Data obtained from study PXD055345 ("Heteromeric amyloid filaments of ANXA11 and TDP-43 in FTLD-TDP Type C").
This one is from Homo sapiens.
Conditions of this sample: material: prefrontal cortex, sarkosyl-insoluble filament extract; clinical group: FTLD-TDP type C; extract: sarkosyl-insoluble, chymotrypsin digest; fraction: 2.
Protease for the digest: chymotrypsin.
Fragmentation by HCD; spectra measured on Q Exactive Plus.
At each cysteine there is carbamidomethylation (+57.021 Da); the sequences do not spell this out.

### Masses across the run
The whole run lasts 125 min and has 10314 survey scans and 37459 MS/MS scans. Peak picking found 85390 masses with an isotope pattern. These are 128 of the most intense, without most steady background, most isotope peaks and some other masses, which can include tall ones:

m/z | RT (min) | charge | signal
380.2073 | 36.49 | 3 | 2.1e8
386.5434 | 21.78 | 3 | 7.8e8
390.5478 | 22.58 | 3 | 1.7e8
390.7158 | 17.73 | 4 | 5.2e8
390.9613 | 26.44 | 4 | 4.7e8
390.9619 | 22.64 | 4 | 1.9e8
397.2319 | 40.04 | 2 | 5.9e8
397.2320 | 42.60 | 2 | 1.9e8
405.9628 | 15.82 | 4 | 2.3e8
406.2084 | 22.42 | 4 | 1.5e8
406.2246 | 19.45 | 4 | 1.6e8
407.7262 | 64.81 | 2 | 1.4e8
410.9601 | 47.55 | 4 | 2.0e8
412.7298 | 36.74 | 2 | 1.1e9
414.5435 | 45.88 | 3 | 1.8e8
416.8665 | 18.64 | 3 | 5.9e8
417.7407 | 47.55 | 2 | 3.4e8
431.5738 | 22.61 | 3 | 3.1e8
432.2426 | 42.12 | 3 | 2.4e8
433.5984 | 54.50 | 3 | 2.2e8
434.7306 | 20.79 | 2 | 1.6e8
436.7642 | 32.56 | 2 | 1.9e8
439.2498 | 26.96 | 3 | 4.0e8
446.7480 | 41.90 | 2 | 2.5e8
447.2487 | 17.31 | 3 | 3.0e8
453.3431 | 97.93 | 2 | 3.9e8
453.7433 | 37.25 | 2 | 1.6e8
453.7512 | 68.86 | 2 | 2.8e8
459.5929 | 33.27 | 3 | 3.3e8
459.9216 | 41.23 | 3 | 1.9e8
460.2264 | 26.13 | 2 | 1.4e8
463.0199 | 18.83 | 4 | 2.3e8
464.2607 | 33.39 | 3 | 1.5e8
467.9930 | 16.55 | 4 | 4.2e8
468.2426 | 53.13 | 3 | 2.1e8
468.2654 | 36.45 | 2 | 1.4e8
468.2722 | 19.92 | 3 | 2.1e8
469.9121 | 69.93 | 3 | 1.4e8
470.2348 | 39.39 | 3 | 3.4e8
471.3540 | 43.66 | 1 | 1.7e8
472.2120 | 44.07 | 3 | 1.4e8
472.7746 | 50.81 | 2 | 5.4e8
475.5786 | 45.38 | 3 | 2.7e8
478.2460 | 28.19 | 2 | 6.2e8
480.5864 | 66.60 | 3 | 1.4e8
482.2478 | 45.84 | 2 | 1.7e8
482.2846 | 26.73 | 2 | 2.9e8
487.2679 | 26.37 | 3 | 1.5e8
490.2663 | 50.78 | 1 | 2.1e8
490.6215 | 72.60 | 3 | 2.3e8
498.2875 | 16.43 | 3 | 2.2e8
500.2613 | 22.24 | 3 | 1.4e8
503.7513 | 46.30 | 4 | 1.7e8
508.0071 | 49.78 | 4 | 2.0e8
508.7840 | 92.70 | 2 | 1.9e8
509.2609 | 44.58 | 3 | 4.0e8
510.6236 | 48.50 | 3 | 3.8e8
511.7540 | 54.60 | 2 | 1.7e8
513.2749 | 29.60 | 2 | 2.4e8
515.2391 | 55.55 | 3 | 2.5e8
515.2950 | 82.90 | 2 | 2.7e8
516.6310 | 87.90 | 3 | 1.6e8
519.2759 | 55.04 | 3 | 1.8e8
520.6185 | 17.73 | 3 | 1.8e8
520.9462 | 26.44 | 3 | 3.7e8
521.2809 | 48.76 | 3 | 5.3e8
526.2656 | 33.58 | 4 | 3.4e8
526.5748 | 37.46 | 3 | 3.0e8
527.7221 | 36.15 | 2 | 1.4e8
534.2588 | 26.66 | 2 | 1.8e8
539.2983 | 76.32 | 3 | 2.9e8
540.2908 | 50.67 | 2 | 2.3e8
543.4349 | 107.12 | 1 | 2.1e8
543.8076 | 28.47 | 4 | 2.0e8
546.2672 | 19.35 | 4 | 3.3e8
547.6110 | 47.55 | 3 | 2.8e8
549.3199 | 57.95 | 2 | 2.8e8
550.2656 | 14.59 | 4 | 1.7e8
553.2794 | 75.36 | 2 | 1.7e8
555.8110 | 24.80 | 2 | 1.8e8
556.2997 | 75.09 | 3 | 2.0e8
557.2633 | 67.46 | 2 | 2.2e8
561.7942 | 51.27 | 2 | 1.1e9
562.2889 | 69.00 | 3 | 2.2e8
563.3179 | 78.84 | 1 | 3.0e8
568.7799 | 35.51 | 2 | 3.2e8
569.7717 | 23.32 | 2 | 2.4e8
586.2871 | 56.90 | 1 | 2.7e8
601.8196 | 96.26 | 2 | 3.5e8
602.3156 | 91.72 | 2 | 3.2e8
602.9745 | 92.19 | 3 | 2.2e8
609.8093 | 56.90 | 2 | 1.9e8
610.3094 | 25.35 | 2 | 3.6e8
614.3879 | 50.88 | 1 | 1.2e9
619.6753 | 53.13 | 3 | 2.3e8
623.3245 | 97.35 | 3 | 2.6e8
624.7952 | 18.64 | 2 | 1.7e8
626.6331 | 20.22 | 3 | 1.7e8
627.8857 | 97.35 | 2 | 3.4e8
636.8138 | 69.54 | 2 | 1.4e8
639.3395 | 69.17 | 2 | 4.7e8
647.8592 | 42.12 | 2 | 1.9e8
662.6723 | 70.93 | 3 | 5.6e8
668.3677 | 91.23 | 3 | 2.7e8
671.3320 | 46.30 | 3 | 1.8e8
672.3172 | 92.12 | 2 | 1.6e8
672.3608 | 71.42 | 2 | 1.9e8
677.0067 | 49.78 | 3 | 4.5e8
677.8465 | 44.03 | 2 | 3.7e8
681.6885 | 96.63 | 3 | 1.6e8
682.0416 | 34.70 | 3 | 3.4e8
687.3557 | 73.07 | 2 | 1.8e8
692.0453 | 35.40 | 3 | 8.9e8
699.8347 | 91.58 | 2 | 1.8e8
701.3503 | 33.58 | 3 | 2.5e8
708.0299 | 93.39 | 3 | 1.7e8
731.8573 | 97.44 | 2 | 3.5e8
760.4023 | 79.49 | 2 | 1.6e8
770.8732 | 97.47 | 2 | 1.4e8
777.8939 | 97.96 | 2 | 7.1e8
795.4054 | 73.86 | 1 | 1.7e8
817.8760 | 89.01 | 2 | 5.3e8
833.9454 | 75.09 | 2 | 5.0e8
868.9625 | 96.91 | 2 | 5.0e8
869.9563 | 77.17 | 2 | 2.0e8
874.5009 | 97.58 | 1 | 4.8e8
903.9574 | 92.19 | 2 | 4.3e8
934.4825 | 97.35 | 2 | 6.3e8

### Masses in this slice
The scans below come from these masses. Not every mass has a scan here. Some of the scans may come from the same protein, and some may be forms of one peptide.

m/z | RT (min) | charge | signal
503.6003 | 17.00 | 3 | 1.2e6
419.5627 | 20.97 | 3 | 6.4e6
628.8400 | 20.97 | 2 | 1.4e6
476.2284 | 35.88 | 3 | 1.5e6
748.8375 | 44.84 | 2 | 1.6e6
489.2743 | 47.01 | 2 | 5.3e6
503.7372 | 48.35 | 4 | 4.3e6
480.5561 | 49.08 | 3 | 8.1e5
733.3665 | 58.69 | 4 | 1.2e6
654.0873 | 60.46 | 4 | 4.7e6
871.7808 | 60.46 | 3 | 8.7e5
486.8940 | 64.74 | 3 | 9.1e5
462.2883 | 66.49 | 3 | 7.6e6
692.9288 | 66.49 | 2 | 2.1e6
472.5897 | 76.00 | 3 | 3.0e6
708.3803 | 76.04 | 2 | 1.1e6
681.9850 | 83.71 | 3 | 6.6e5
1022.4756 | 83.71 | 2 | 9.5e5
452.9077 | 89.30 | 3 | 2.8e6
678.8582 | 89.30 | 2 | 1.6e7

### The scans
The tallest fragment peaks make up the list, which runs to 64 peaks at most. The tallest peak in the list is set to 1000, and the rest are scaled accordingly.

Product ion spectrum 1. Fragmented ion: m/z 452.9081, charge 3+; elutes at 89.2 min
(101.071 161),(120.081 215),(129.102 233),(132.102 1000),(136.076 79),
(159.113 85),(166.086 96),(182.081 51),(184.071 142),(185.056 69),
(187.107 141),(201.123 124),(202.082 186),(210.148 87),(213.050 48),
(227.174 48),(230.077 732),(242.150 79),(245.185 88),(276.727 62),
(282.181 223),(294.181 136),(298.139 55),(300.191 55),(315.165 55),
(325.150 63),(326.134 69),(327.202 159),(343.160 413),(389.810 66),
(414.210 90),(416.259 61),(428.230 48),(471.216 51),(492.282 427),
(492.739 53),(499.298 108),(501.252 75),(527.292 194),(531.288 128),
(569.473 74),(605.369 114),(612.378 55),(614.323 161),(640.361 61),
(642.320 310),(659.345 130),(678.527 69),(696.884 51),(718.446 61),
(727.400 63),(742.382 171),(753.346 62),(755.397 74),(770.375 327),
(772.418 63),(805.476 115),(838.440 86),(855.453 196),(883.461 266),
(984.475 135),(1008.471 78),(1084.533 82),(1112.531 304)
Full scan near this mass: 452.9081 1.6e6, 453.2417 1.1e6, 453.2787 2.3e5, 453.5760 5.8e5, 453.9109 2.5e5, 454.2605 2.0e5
Candidate: NDLQDLREQIL, very high
Source protein: Ras-related protein Rap-1A (RAP1A, P62834) (or a close relative)
Fragment assignments:
101.071,imm Q
132.102,y1
202.082,a2
213.050,b2-NH3
227.174,y2-H2O
230.077,b2
245.185,y2
315.165,a3
325.150,b3-H2O
326.134,b3-NH3
343.160,b3
414.210,int. REQ
471.216,b4
492.739,b8^2+
527.292,int. LREQ
984.475,b8
1084.533,a9
1112.531,b9

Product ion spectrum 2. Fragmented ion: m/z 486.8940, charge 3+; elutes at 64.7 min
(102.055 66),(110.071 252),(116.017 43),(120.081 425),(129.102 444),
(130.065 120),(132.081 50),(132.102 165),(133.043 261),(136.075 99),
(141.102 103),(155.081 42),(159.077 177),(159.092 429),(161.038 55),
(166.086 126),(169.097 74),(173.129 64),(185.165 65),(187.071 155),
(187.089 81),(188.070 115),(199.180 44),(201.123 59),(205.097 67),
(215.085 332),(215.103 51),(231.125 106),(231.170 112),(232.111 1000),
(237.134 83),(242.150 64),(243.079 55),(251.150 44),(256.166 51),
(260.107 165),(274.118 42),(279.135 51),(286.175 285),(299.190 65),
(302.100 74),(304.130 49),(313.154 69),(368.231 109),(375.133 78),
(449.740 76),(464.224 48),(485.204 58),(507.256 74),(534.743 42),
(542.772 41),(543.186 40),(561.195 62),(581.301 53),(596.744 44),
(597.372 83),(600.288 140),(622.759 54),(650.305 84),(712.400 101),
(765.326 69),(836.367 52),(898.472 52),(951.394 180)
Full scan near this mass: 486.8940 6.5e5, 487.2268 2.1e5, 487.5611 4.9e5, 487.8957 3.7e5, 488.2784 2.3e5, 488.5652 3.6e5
Candidate: CVDADWDTKHVL, very high
Source protein: Eukaryotic translation initiation factor 3 subunit I (EIF3I, Q13347)
Fragment assignments:
110.071,imm H
132.102,y1
133.043,a1
159.077,int. DA-CO
159.092,imm W
187.071,int. DA
215.103,int. VD
231.170,y2
232.111,a2
237.134,int. HV
260.107,b2
299.190,y5^2+
302.100,int. DAD
368.231,y3
375.133,b3
449.740,y7^2+
507.256,y8^2+
542.772,y9^2+
543.186,b5-H2O
561.195,b5
597.372,y5
600.288,y10^2+
712.400,y6
898.472,y7

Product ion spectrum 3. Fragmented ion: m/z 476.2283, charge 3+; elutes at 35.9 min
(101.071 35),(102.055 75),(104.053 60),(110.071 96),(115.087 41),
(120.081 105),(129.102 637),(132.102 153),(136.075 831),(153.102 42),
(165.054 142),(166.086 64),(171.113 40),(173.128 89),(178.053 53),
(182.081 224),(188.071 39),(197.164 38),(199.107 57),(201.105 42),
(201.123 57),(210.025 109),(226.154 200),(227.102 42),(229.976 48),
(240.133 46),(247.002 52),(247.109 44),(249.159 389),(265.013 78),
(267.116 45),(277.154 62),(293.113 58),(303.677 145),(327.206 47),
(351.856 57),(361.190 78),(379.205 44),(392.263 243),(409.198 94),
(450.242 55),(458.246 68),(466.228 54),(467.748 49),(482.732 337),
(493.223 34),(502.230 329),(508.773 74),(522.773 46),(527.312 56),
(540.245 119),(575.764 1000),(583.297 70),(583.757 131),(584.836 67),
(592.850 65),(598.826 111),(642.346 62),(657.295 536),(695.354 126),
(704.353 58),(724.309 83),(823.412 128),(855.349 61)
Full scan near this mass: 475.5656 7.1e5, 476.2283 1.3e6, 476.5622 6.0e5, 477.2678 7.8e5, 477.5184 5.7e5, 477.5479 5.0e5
Candidate: LYADNEDRAGRF, very high
Source protein: Vacuolar protein sorting-associated protein VTA1 homolog (VTA1, Q9NP79)
Fragment assignments:
102.055,imm E
120.081,imm F
136.075,imm Y
166.086,y1
249.159,a2
277.154,b2
303.677,y5^2+
361.190,y6^2+
379.205,y3
450.242,y4
482.732,y8^2+
540.245,y9^2+
575.764,y10^2+
657.295,y11^2+

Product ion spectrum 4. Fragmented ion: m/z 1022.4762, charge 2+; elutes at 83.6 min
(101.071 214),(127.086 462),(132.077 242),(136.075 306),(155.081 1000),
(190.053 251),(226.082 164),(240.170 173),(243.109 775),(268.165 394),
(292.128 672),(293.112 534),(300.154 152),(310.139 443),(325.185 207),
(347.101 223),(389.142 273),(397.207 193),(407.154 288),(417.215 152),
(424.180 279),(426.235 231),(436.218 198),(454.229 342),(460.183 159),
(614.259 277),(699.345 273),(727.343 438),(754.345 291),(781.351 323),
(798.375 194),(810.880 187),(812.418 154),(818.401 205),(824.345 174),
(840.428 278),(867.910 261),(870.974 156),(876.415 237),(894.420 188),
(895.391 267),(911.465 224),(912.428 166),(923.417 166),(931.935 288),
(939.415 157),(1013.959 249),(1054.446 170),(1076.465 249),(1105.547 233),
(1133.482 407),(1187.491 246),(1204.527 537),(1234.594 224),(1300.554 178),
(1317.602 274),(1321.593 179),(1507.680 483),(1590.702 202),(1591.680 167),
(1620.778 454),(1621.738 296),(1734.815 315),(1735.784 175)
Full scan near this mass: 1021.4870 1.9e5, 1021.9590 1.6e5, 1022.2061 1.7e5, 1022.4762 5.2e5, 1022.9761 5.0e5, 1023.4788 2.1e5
Candidate: GPLGECIIAGHESGELNQY, very high
Source protein: Eukaryotic translation initiation factor 3 subunit I (EIF3I, Q13347)
Fragment assignments:
101.071,imm Q
127.086,a2
136.075,imm Y
155.081,b2
240.170,a3
243.109,int. NQ
268.165,b3
292.128,y2-H2O
293.112,y2-NH3
300.154,int. LGE
310.139,y2
325.185,b4
347.101,int. GEC
397.207,int. PLGE
407.154,y3-NH3
424.180,y3
426.235,a5
436.218,b5-H2O
454.229,b5
460.183,int. LGEC
614.259,b6
699.345,a7
727.343,b7
754.345,b15^2+
810.880,b16^2+
840.428,b8
867.910,b17^2+
911.465,b9
923.417,b18-NH3^2+
931.935,b18^2+
939.415,y8
1013.959,parent-NH3^2+
1076.465,y9
1105.547,b11
1133.482,y10
1187.491,y11-NH3
1204.527,y11
1234.594,b12
1317.602,y12
1507.680,b15
1590.702,y14
1620.778,b16
1734.815,b17

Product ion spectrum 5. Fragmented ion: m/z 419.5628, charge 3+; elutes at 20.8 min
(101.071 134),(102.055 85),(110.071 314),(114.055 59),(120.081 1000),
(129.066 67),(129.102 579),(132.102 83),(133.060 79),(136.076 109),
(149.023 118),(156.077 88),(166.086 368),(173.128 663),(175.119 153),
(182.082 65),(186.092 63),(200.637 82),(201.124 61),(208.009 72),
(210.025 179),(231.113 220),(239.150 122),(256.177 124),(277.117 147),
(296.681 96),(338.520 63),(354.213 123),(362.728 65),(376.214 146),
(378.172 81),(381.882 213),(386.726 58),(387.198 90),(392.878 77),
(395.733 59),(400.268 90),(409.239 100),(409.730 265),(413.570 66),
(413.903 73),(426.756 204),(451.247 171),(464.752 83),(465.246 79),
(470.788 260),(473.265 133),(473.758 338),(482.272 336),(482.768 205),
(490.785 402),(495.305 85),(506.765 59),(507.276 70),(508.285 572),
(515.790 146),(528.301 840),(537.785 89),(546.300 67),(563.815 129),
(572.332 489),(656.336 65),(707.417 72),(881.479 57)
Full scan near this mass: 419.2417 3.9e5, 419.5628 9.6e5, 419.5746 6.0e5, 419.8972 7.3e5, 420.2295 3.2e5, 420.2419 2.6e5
Candidate: VRKPPEQQQF, high
Source protein: Double-stranded RNA-specific editase B2 (ADARB2, Q9NS39)
Fragment assignments:
101.071,imm Q
102.055,imm E
120.081,b2-NH3^2+
166.086,y1
239.150,b2-NH3
256.177,b2
277.117,y2-NH3
354.213,b6^2+
409.239,b7-H2O^2+
409.730,b7-NH3^2+
473.265,b8-H2O^2+
473.758,b8-NH3^2+
482.272,b8^2+
537.785,b9-NH3^2+
546.300,b9^2+
707.417,b6

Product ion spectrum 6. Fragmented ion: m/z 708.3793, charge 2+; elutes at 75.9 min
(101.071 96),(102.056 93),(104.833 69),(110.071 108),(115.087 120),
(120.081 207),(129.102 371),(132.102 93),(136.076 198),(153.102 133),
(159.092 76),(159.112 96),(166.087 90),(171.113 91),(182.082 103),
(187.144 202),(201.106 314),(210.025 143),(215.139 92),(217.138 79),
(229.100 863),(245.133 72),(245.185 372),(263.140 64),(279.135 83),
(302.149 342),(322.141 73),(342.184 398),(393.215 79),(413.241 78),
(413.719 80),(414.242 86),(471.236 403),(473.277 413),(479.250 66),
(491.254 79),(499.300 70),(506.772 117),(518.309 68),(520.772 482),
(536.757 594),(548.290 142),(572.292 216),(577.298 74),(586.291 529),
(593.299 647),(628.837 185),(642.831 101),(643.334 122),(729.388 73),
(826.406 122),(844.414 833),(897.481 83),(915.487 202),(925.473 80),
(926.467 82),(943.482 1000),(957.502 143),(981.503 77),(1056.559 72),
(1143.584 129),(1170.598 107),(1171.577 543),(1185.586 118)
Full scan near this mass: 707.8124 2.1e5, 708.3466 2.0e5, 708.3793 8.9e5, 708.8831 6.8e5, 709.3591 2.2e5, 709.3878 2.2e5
Candidate: RVKDTEDVPMIL, very high
Source protein: Ras-related protein Rap-1A (RAP1A, P62834)
Fragment assignments:
102.056,imm E
132.102,y1
245.185,y2
342.184,int. PMI
473.277,y4
499.300,b4
520.772,b9^2+
586.291,b10^2+
642.831,b11^2+
643.334,b11^2+ 13C
729.388,b6
826.406,b7-H2O
844.414,b7
915.487,a8
925.473,b8-H2O
943.482,b8
1143.584,a10
1171.577,b10

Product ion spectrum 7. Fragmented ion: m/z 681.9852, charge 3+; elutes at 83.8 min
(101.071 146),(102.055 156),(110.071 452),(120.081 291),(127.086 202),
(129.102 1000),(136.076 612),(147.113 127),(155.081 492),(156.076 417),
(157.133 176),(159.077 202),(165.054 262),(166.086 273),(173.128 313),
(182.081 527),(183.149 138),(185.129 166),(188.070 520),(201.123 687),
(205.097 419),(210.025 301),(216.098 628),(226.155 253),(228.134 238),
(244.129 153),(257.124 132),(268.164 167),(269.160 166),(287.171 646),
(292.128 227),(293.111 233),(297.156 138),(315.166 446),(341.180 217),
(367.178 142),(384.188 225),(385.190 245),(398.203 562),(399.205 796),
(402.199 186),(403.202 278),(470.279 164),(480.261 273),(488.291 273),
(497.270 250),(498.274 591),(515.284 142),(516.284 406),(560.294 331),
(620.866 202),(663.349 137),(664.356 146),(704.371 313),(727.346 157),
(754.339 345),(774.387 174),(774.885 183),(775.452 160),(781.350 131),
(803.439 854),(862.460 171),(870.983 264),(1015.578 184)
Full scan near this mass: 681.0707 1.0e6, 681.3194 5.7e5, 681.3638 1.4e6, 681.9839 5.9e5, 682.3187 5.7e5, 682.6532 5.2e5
The same neutral mass as scan 4, at another charge and at about the same time. The peaks in common include scan 4's b2, b3, b7 and b15^2+.
Candidate: GPLGECIIAGHESGELNQY, high
Source protein: Eukaryotic translation initiation factor 3 subunit I (EIF3I, Q13347)
Fragment assignments:
101.071,imm Q
102.055,imm E
110.071,imm H
127.086,a2
136.076,imm Y
155.081,b2
182.081,y1
268.164,b3
292.128,y2-H2O
293.111,y2-NH3
727.346,b7
754.339,b15^2+

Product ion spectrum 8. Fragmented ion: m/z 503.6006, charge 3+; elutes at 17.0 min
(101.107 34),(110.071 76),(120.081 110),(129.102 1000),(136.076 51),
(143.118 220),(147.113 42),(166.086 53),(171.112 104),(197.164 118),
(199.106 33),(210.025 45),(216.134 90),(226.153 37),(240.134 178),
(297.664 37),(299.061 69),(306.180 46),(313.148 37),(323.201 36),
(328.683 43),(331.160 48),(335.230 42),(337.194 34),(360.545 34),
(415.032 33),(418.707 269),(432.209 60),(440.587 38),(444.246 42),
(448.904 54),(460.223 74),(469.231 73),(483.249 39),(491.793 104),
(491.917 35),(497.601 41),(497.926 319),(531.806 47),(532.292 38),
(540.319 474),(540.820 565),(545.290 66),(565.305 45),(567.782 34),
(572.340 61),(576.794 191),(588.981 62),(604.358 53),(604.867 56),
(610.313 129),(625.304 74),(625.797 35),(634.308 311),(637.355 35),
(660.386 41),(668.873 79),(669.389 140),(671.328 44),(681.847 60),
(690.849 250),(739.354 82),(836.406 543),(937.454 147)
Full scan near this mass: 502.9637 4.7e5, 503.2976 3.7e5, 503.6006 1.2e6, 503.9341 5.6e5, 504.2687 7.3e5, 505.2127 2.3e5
Candidate: KIDSKTPECRKF, very high
Source protein: Vacuolar protein sorting-associated protein VTA1 homolog (VTA1, Q9NP79)
Fragment assignments:
101.107,a1
120.081,imm F
166.086,y1
171.112,int. TP-CO
199.106,int. TP
216.134,int. SK
313.148,int. DSK-H2O
328.683,b6-NH3^2+
331.160,int. DSK
337.194,b6^2+
418.707,y6^2+
432.209,int. DSKT
444.246,b4
460.223,y7-H2O^2+
469.231,y7^2+
497.601,parent-H2O^3+
497.926,parent-NH3^3+
572.340,b5
576.794,y9^2+
610.313,y4
625.304,y10-H2O^2+
625.797,y10-NH3^2+
634.308,y10^2+
671.328,int. PECRK
681.847,y11-H2O^2+
690.849,y11^2+
739.354,y5
836.406,y6
937.454,y7

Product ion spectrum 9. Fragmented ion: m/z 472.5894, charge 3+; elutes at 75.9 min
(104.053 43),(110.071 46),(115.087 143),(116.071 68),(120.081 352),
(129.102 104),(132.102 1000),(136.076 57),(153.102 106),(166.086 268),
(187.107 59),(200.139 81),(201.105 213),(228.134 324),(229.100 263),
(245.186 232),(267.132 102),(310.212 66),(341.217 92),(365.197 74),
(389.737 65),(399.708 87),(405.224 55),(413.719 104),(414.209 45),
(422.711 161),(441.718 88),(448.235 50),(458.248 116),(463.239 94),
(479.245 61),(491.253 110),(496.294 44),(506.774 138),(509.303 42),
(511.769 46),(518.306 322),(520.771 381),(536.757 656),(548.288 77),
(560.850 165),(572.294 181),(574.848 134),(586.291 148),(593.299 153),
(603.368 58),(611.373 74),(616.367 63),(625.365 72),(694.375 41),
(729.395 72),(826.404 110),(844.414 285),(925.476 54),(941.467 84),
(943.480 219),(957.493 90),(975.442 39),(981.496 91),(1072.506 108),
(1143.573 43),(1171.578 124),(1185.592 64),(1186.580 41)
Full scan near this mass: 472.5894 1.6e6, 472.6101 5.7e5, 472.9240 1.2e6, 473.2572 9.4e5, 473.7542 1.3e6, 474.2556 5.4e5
The same neutral mass as scan 6, in a different charge state and at about the same time. Shared peaks include that scan's b6, b7, b8, b9^2+, b10, b10^2+, y1 and y2.
Candidate: RVKDTEDVPMIL, very high
Source protein: Ras-related protein Rap-1A (RAP1A, P62834)
Fragment assignments:
104.053,imm M
120.081,b2-NH3^2+
132.102,y1
201.105,int. PM-CO
229.100,int. PM
245.186,y2
365.197,b6^2+
422.711,b7^2+
463.239,b8-H2O^2+
511.769,b9-H2O^2+
520.771,b9^2+
586.291,b10^2+
729.395,b6
826.404,b7-H2O
844.414,b7
925.476,b8-H2O
943.480,b8
1143.573,a10
1171.578,b10

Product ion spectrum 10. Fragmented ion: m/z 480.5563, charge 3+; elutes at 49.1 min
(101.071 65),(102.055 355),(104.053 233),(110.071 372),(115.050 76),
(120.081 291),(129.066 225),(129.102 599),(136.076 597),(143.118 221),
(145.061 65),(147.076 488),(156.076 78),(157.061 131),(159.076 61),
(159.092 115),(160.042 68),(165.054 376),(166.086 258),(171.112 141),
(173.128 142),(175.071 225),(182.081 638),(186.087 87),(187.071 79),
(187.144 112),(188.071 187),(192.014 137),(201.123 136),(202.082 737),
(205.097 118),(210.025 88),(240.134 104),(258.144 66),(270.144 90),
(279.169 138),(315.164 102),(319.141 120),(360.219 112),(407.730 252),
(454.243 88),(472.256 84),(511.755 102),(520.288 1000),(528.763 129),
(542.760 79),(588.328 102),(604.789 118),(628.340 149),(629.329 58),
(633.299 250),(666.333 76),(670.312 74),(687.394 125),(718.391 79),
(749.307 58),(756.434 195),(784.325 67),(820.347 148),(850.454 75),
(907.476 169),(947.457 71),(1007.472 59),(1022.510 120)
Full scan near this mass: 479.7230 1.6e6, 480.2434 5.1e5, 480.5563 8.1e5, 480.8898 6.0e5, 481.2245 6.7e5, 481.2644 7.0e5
Candidate: SSGGEDGYVRIHY, very high
Source protein: Eukaryotic translation initiation factor 3 subunit I (EIF3I, Q13347)
Fragment assignments:
102.055,imm E
110.071,imm H
136.076,imm Y
147.076,a2
157.061,b2-H2O
175.071,b2
182.081,y1
202.082,int. SGG
319.141,y2
454.243,y7^2+
511.755,y8^2+
588.328,y4
604.789,y10^2+
633.299,y11^2+
687.394,y5
850.454,y6
907.476,y7
1022.510,y8

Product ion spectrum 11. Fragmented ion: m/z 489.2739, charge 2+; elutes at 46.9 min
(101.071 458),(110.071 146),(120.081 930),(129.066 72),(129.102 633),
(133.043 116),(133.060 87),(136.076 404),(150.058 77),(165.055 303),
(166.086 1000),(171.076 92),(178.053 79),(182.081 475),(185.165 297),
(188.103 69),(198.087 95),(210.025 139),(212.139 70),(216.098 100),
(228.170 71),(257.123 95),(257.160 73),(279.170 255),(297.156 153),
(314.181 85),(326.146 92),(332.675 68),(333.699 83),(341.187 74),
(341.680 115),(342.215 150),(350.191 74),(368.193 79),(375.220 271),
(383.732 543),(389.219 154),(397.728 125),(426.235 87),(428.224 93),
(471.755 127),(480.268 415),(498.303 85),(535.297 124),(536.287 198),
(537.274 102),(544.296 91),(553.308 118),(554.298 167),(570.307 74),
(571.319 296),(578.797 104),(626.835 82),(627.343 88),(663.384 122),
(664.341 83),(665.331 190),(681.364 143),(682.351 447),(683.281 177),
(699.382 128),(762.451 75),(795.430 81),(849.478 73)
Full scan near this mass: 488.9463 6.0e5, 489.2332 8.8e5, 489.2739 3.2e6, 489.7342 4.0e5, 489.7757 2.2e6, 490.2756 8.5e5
Candidate: QSVKQQLF, very high
Source protein: Double-stranded RNA-specific editase B2 (ADARB2, Q9NS39)
Fragment assignments:
101.071,a1
120.081,imm F
166.086,y1
188.103,a2
198.087,b2-H2O
216.098,b2
228.170,int. VK
257.123,int. QQ
257.160,int. KQ
279.170,y2
297.156,b3-H2O
341.187,b6-H2O^2+
341.680,b6-NH3^2+
350.191,b6^2+
389.219,y3-H2O
397.728,b7-H2O^2+
426.235,b4-NH3
480.268,parent-H2O^2+
498.303,int. KQQL
553.308,b5-H2O
554.298,b5-NH3
571.319,b5
663.384,y5
681.364,b6-H2O
682.351,b6-NH3
699.382,b6
762.451,y6
795.430,b7-NH3
849.478,y7

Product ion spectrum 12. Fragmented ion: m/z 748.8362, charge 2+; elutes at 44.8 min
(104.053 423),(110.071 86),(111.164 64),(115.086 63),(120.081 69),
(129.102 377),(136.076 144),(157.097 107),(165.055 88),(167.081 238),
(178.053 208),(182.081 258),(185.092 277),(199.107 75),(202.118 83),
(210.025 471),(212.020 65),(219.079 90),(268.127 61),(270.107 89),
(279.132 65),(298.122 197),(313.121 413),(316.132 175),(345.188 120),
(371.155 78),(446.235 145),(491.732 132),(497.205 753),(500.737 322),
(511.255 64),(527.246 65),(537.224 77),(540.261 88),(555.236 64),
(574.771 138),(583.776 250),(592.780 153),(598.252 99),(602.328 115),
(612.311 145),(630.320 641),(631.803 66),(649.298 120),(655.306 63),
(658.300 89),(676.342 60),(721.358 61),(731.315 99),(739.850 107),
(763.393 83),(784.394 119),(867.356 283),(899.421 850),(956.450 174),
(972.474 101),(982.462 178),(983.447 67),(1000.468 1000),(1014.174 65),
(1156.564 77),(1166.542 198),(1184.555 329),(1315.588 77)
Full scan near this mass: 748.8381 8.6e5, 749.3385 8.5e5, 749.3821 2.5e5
Candidate: STRTPSPGDTPSMY, very high
Source protein: Double-stranded RNA-specific editase B2 (ADARB2, Q9NS39)
Fragment assignments:
104.053,imm M
136.076,imm Y
157.097,int. PS-CO
167.081,int. PS-H2O
182.081,y1
185.092,int. PS
199.107,int. TP
219.079,int. SM
270.107,int. PGD
298.122,int. PSM-H2O
313.121,y2
316.132,int. PSM
345.188,b3
371.155,int. PGDT
446.235,b4
491.732,b10-H2O^2+
497.205,y4
500.737,b10^2+
540.261,b11-H2O^2+
555.236,int. PSPGDT
583.776,b12-H2O^2+
592.780,b12^2+
598.252,y5
602.328,a6
612.311,b6-H2O
630.320,b6
649.298,b13-H2O^2+
658.300,b13^2+
784.394,b8
867.356,y8
899.421,b9
972.474,a10
982.462,b10-H2O
983.447,b10-NH3
1000.468,b10
1156.564,a12
1166.542,b12-H2O
1184.555,b12
1315.588,b13

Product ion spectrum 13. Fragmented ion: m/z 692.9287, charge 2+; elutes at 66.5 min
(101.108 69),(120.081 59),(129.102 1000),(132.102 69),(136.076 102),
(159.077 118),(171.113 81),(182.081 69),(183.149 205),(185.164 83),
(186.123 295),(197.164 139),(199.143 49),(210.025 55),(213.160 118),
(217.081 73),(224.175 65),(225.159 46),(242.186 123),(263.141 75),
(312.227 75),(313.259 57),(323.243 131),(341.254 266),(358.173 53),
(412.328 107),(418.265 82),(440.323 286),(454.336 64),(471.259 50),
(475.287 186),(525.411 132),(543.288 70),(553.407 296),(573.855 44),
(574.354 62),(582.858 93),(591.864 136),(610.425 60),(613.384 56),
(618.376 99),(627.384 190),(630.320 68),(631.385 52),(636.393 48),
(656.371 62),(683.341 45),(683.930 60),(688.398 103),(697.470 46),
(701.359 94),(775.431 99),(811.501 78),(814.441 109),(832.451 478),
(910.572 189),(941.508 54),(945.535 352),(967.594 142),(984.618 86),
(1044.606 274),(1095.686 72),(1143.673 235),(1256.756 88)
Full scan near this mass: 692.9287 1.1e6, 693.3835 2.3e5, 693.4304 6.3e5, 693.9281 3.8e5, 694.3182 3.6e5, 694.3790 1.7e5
Candidate: KLVVLGSGGVGKSAL, very high
Source protein: Ras-related protein Rap-1A (RAP1A, P62834) (or a close relative)
Fragment assignments:
101.108,a1
132.102,y1
159.077,int. SA
171.113,int. LG
185.164,int. LV-CO
186.123,int. GK
199.143,int. VV
213.160,int. LV
224.175,b2-H2O
225.159,b2-NH3
242.186,b2
312.227,int. LVV
313.259,a3
323.243,b3-H2O
341.254,b3
412.328,a4
418.265,y4
440.323,b4
475.287,y5
525.411,a5
553.407,b5
574.354,y6
582.858,b13-H2O^2+
591.864,b13^2+
610.425,b6
618.376,b14-H2O^2+
627.384,b14^2+
683.930,parent-H2O^2+
688.398,y8
775.431,y9
811.501,b9
814.441,y10-H2O
832.451,y10
910.572,b10
945.535,y11
967.594,b11
1044.606,y12
1095.686,b12
1143.673,y13
1256.756,y14

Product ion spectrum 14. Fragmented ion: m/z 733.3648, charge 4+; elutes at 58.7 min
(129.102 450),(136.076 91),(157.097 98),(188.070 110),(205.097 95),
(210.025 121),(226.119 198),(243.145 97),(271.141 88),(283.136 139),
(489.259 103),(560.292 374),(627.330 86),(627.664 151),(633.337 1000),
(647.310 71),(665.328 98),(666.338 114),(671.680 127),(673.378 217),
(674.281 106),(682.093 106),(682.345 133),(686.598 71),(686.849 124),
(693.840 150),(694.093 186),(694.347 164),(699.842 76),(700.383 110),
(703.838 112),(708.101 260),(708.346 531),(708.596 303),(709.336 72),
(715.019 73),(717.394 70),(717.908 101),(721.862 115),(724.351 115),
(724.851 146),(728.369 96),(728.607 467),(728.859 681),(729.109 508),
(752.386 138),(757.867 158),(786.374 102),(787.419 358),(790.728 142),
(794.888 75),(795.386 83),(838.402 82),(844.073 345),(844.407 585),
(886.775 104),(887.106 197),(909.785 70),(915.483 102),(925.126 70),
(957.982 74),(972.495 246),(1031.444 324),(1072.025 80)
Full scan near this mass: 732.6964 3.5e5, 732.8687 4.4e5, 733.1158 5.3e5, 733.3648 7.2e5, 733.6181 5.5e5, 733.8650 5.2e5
Candidate: VGNKCDLEDERVVGKEQGQNLARQW with an M+2 precursor, moderate; alternatively VGNKCDLEDERVVGKEQ(deam)GQNLARQW with an M+1 precursor, very low
A deamidated peptide is hard to tell from a heavier isotope of the unmodified one.
Source protein: Ras-related protein Rap-1A (RAP1A, P62834) (or a close relative)
Fragment assignments, assuming the first:
129.102,a2
157.097,b2
205.097,y1
243.145,a3
271.141,b3
489.259,y3
560.292,y4
633.337,y16^3+
665.328,y22^4+
671.680,y17^3+
673.378,y5
674.281,b6
693.840,y23^4+
694.093,y23^4+ 13C
694.347,y23^4+ 13C2
708.101,y24^4+
708.346,y24^4+ 13C
708.596,y24^4+ 13C2
728.369,parent-H2O^4+
728.607,parent-NH3^4+
728.859,parent-NH3^4+ 13C
729.109,parent-NH3^4+ 13C2
752.386,y19^3+
757.867,b13^2+
786.374,b14^2+
787.419,y6
790.728,y20^3+
844.073,y21^3+
844.407,y21^3+ 13C
886.775,y22^3+
887.106,y22^3+ 13C
915.483,y7
972.495,y8
1031.444,b9

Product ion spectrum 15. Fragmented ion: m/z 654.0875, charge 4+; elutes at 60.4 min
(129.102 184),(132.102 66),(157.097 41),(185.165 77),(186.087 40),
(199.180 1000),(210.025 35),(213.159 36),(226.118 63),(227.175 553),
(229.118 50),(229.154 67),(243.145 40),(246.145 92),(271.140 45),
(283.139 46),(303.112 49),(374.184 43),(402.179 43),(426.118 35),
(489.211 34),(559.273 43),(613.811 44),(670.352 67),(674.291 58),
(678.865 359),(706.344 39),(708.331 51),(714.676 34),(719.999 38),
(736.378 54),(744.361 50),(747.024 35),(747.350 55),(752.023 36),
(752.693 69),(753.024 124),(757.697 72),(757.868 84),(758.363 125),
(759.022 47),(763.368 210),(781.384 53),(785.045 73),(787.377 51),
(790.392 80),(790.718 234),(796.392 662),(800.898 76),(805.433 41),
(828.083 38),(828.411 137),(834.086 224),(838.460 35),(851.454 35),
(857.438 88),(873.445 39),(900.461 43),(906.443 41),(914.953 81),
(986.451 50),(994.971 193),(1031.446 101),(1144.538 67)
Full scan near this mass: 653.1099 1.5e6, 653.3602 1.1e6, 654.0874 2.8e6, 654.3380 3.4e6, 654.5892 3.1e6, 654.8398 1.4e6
Candidate: ILVGNKCDLEDERVVGKEQGQNL, very high
Source protein: Ras-related protein Rap-1A (RAP1A, P62834) (or a close relative)
Fragment assignments:
129.102,int. VG-CO
132.102,y1
157.097,int. VG
185.165,int. LV-CO
186.087,int. QG
199.180,a2
213.159,int. LV
227.175,b2
229.118,y2-NH3
243.145,int. NK
246.145,y2
271.140,int. VGN
670.352,y12-NH3^2+
678.865,y12^2+
706.344,y18^3+
736.378,y13^2+
744.361,y19^3+
763.368,y20^3+
796.392,y21^3+
800.898,y14^2+
828.083,b22^3+
834.086,y22^3+
857.438,y15^2+
873.445,y8
900.461,b8
906.443,y16-NH3^2+
914.953,y16^2+
986.451,y17-NH3^2+
994.971,y17^2+

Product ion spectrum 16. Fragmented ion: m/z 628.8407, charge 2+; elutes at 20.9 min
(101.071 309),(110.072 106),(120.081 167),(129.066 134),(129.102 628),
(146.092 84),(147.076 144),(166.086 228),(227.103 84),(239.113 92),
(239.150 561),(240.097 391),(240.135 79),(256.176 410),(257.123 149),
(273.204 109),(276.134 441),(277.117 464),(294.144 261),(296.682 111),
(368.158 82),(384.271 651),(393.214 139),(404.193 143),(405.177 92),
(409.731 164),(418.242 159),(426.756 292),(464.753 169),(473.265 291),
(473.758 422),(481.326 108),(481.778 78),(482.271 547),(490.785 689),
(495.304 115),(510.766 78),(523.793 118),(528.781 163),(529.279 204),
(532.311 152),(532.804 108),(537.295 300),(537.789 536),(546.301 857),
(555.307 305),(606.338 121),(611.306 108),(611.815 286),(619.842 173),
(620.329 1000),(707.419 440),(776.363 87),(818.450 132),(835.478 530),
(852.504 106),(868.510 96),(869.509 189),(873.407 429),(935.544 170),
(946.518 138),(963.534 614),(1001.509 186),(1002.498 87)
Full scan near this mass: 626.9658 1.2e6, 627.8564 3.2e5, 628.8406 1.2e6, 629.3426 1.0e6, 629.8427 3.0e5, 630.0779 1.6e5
The same neutral mass as scan 5, in a different charge state and at about the same time. The peaks in common include scan 5's b2, b6, b8^2+, b9^2+ and y1.
Candidate: VRKPPEQQQF, very high
Source protein: Double-stranded RNA-specific editase B2 (ADARB2, Q9NS39)
Fragment assignments:
101.071,imm Q
120.081,imm F
166.086,y1
227.103,int. PE
239.150,b2-NH3
256.176,b2
257.123,int. QQ
276.134,y2-H2O
277.117,y2-NH3
294.144,y2
384.271,b3
404.193,y3-H2O
405.177,y3-NH3
409.731,b7-NH3^2+
418.242,b7^2+
473.265,b8-H2O^2+
473.758,b8-NH3^2+
481.326,b4
482.271,b8^2+
537.295,b9-H2O^2+
537.789,b9-NH3^2+
546.301,b9^2+
620.329,parent-NH3^2+
707.419,b6
776.363,y6
818.450,b7-NH3
835.478,b7
873.407,y7
935.544,a8
946.518,b8-NH3
963.534,b8
1001.509,y8

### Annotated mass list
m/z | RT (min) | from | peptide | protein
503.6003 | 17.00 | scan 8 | KIDSKTPECRKF | VTA1
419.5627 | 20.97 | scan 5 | VRKPPEQQQF | ADARB2
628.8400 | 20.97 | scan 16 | VRKPPEQQQF | ADARB2
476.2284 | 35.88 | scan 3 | LYADNEDRAGRF | VTA1
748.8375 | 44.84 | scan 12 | STRTPSPGDTPSMY | ADARB2
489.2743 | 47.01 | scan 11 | QSVKQQLF | ADARB2
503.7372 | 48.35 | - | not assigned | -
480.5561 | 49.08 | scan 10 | SSGGEDGYVRIHY | EIF3I
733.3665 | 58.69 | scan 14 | VGNKCDLEDERVVGKEQGQNLARQW with an M+2 precursor (uncertain) | RAP1A (or a close relative)
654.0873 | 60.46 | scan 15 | ILVGNKCDLEDERVVGKEQGQNL | RAP1A (or a close relative)
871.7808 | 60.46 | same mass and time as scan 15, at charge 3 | ILVGNKCDLEDERVVGKEQGQNL | RAP1A (or a close relative)
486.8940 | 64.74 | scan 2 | CVDADWDTKHVL | EIF3I
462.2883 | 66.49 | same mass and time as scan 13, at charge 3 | KLVVLGSGGVGKSAL | RAP1A (or a close relative)
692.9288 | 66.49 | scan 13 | KLVVLGSGGVGKSAL | RAP1A (or a close relative)
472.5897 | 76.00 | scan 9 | RVKDTEDVPMIL | RAP1A
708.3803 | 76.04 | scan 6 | RVKDTEDVPMIL | RAP1A
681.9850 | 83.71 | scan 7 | GPLGECIIAGHESGELNQY | EIF3I
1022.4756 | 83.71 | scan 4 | GPLGECIIAGHESGELNQY | EIF3I
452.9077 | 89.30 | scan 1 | NDLQDLREQIL | RAP1A (or a close relative)
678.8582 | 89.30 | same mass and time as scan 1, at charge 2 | NDLQDLREQIL | RAP1A (or a close relative)

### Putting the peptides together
- Scans 1, 6, 9, 13, 14 and 15: 5 peptides of Ras-related protein Rap-1A (RAP1A, P62834). These scans cover residues 5-19 and 91-138 of its 184 residues. 4 of the peptides could also come from a close relative.
- Scans 2, 4, 7 and 10: 3 peptides of Eukaryotic translation initiation factor 3 subunit I (EIF3I, Q13347). These scans cover residues 57-68, 155-173 and 301-313 of its 325 residues.
- Scans 3 and 8: 2 peptides of Vacuolar protein sorting-associated protein VTA1 homolog (VTA1, Q9NP79). These scans cover residues 48-59 and 99-110 of its 307 residues.
- Scans 5, 11, 12 and 16: 3 peptides of Double-stranded RNA-specific editase B2 (ADARB2, Q9NS39). These scans cover residues 683-696, 707-714 and 726-735 of its 739 residues.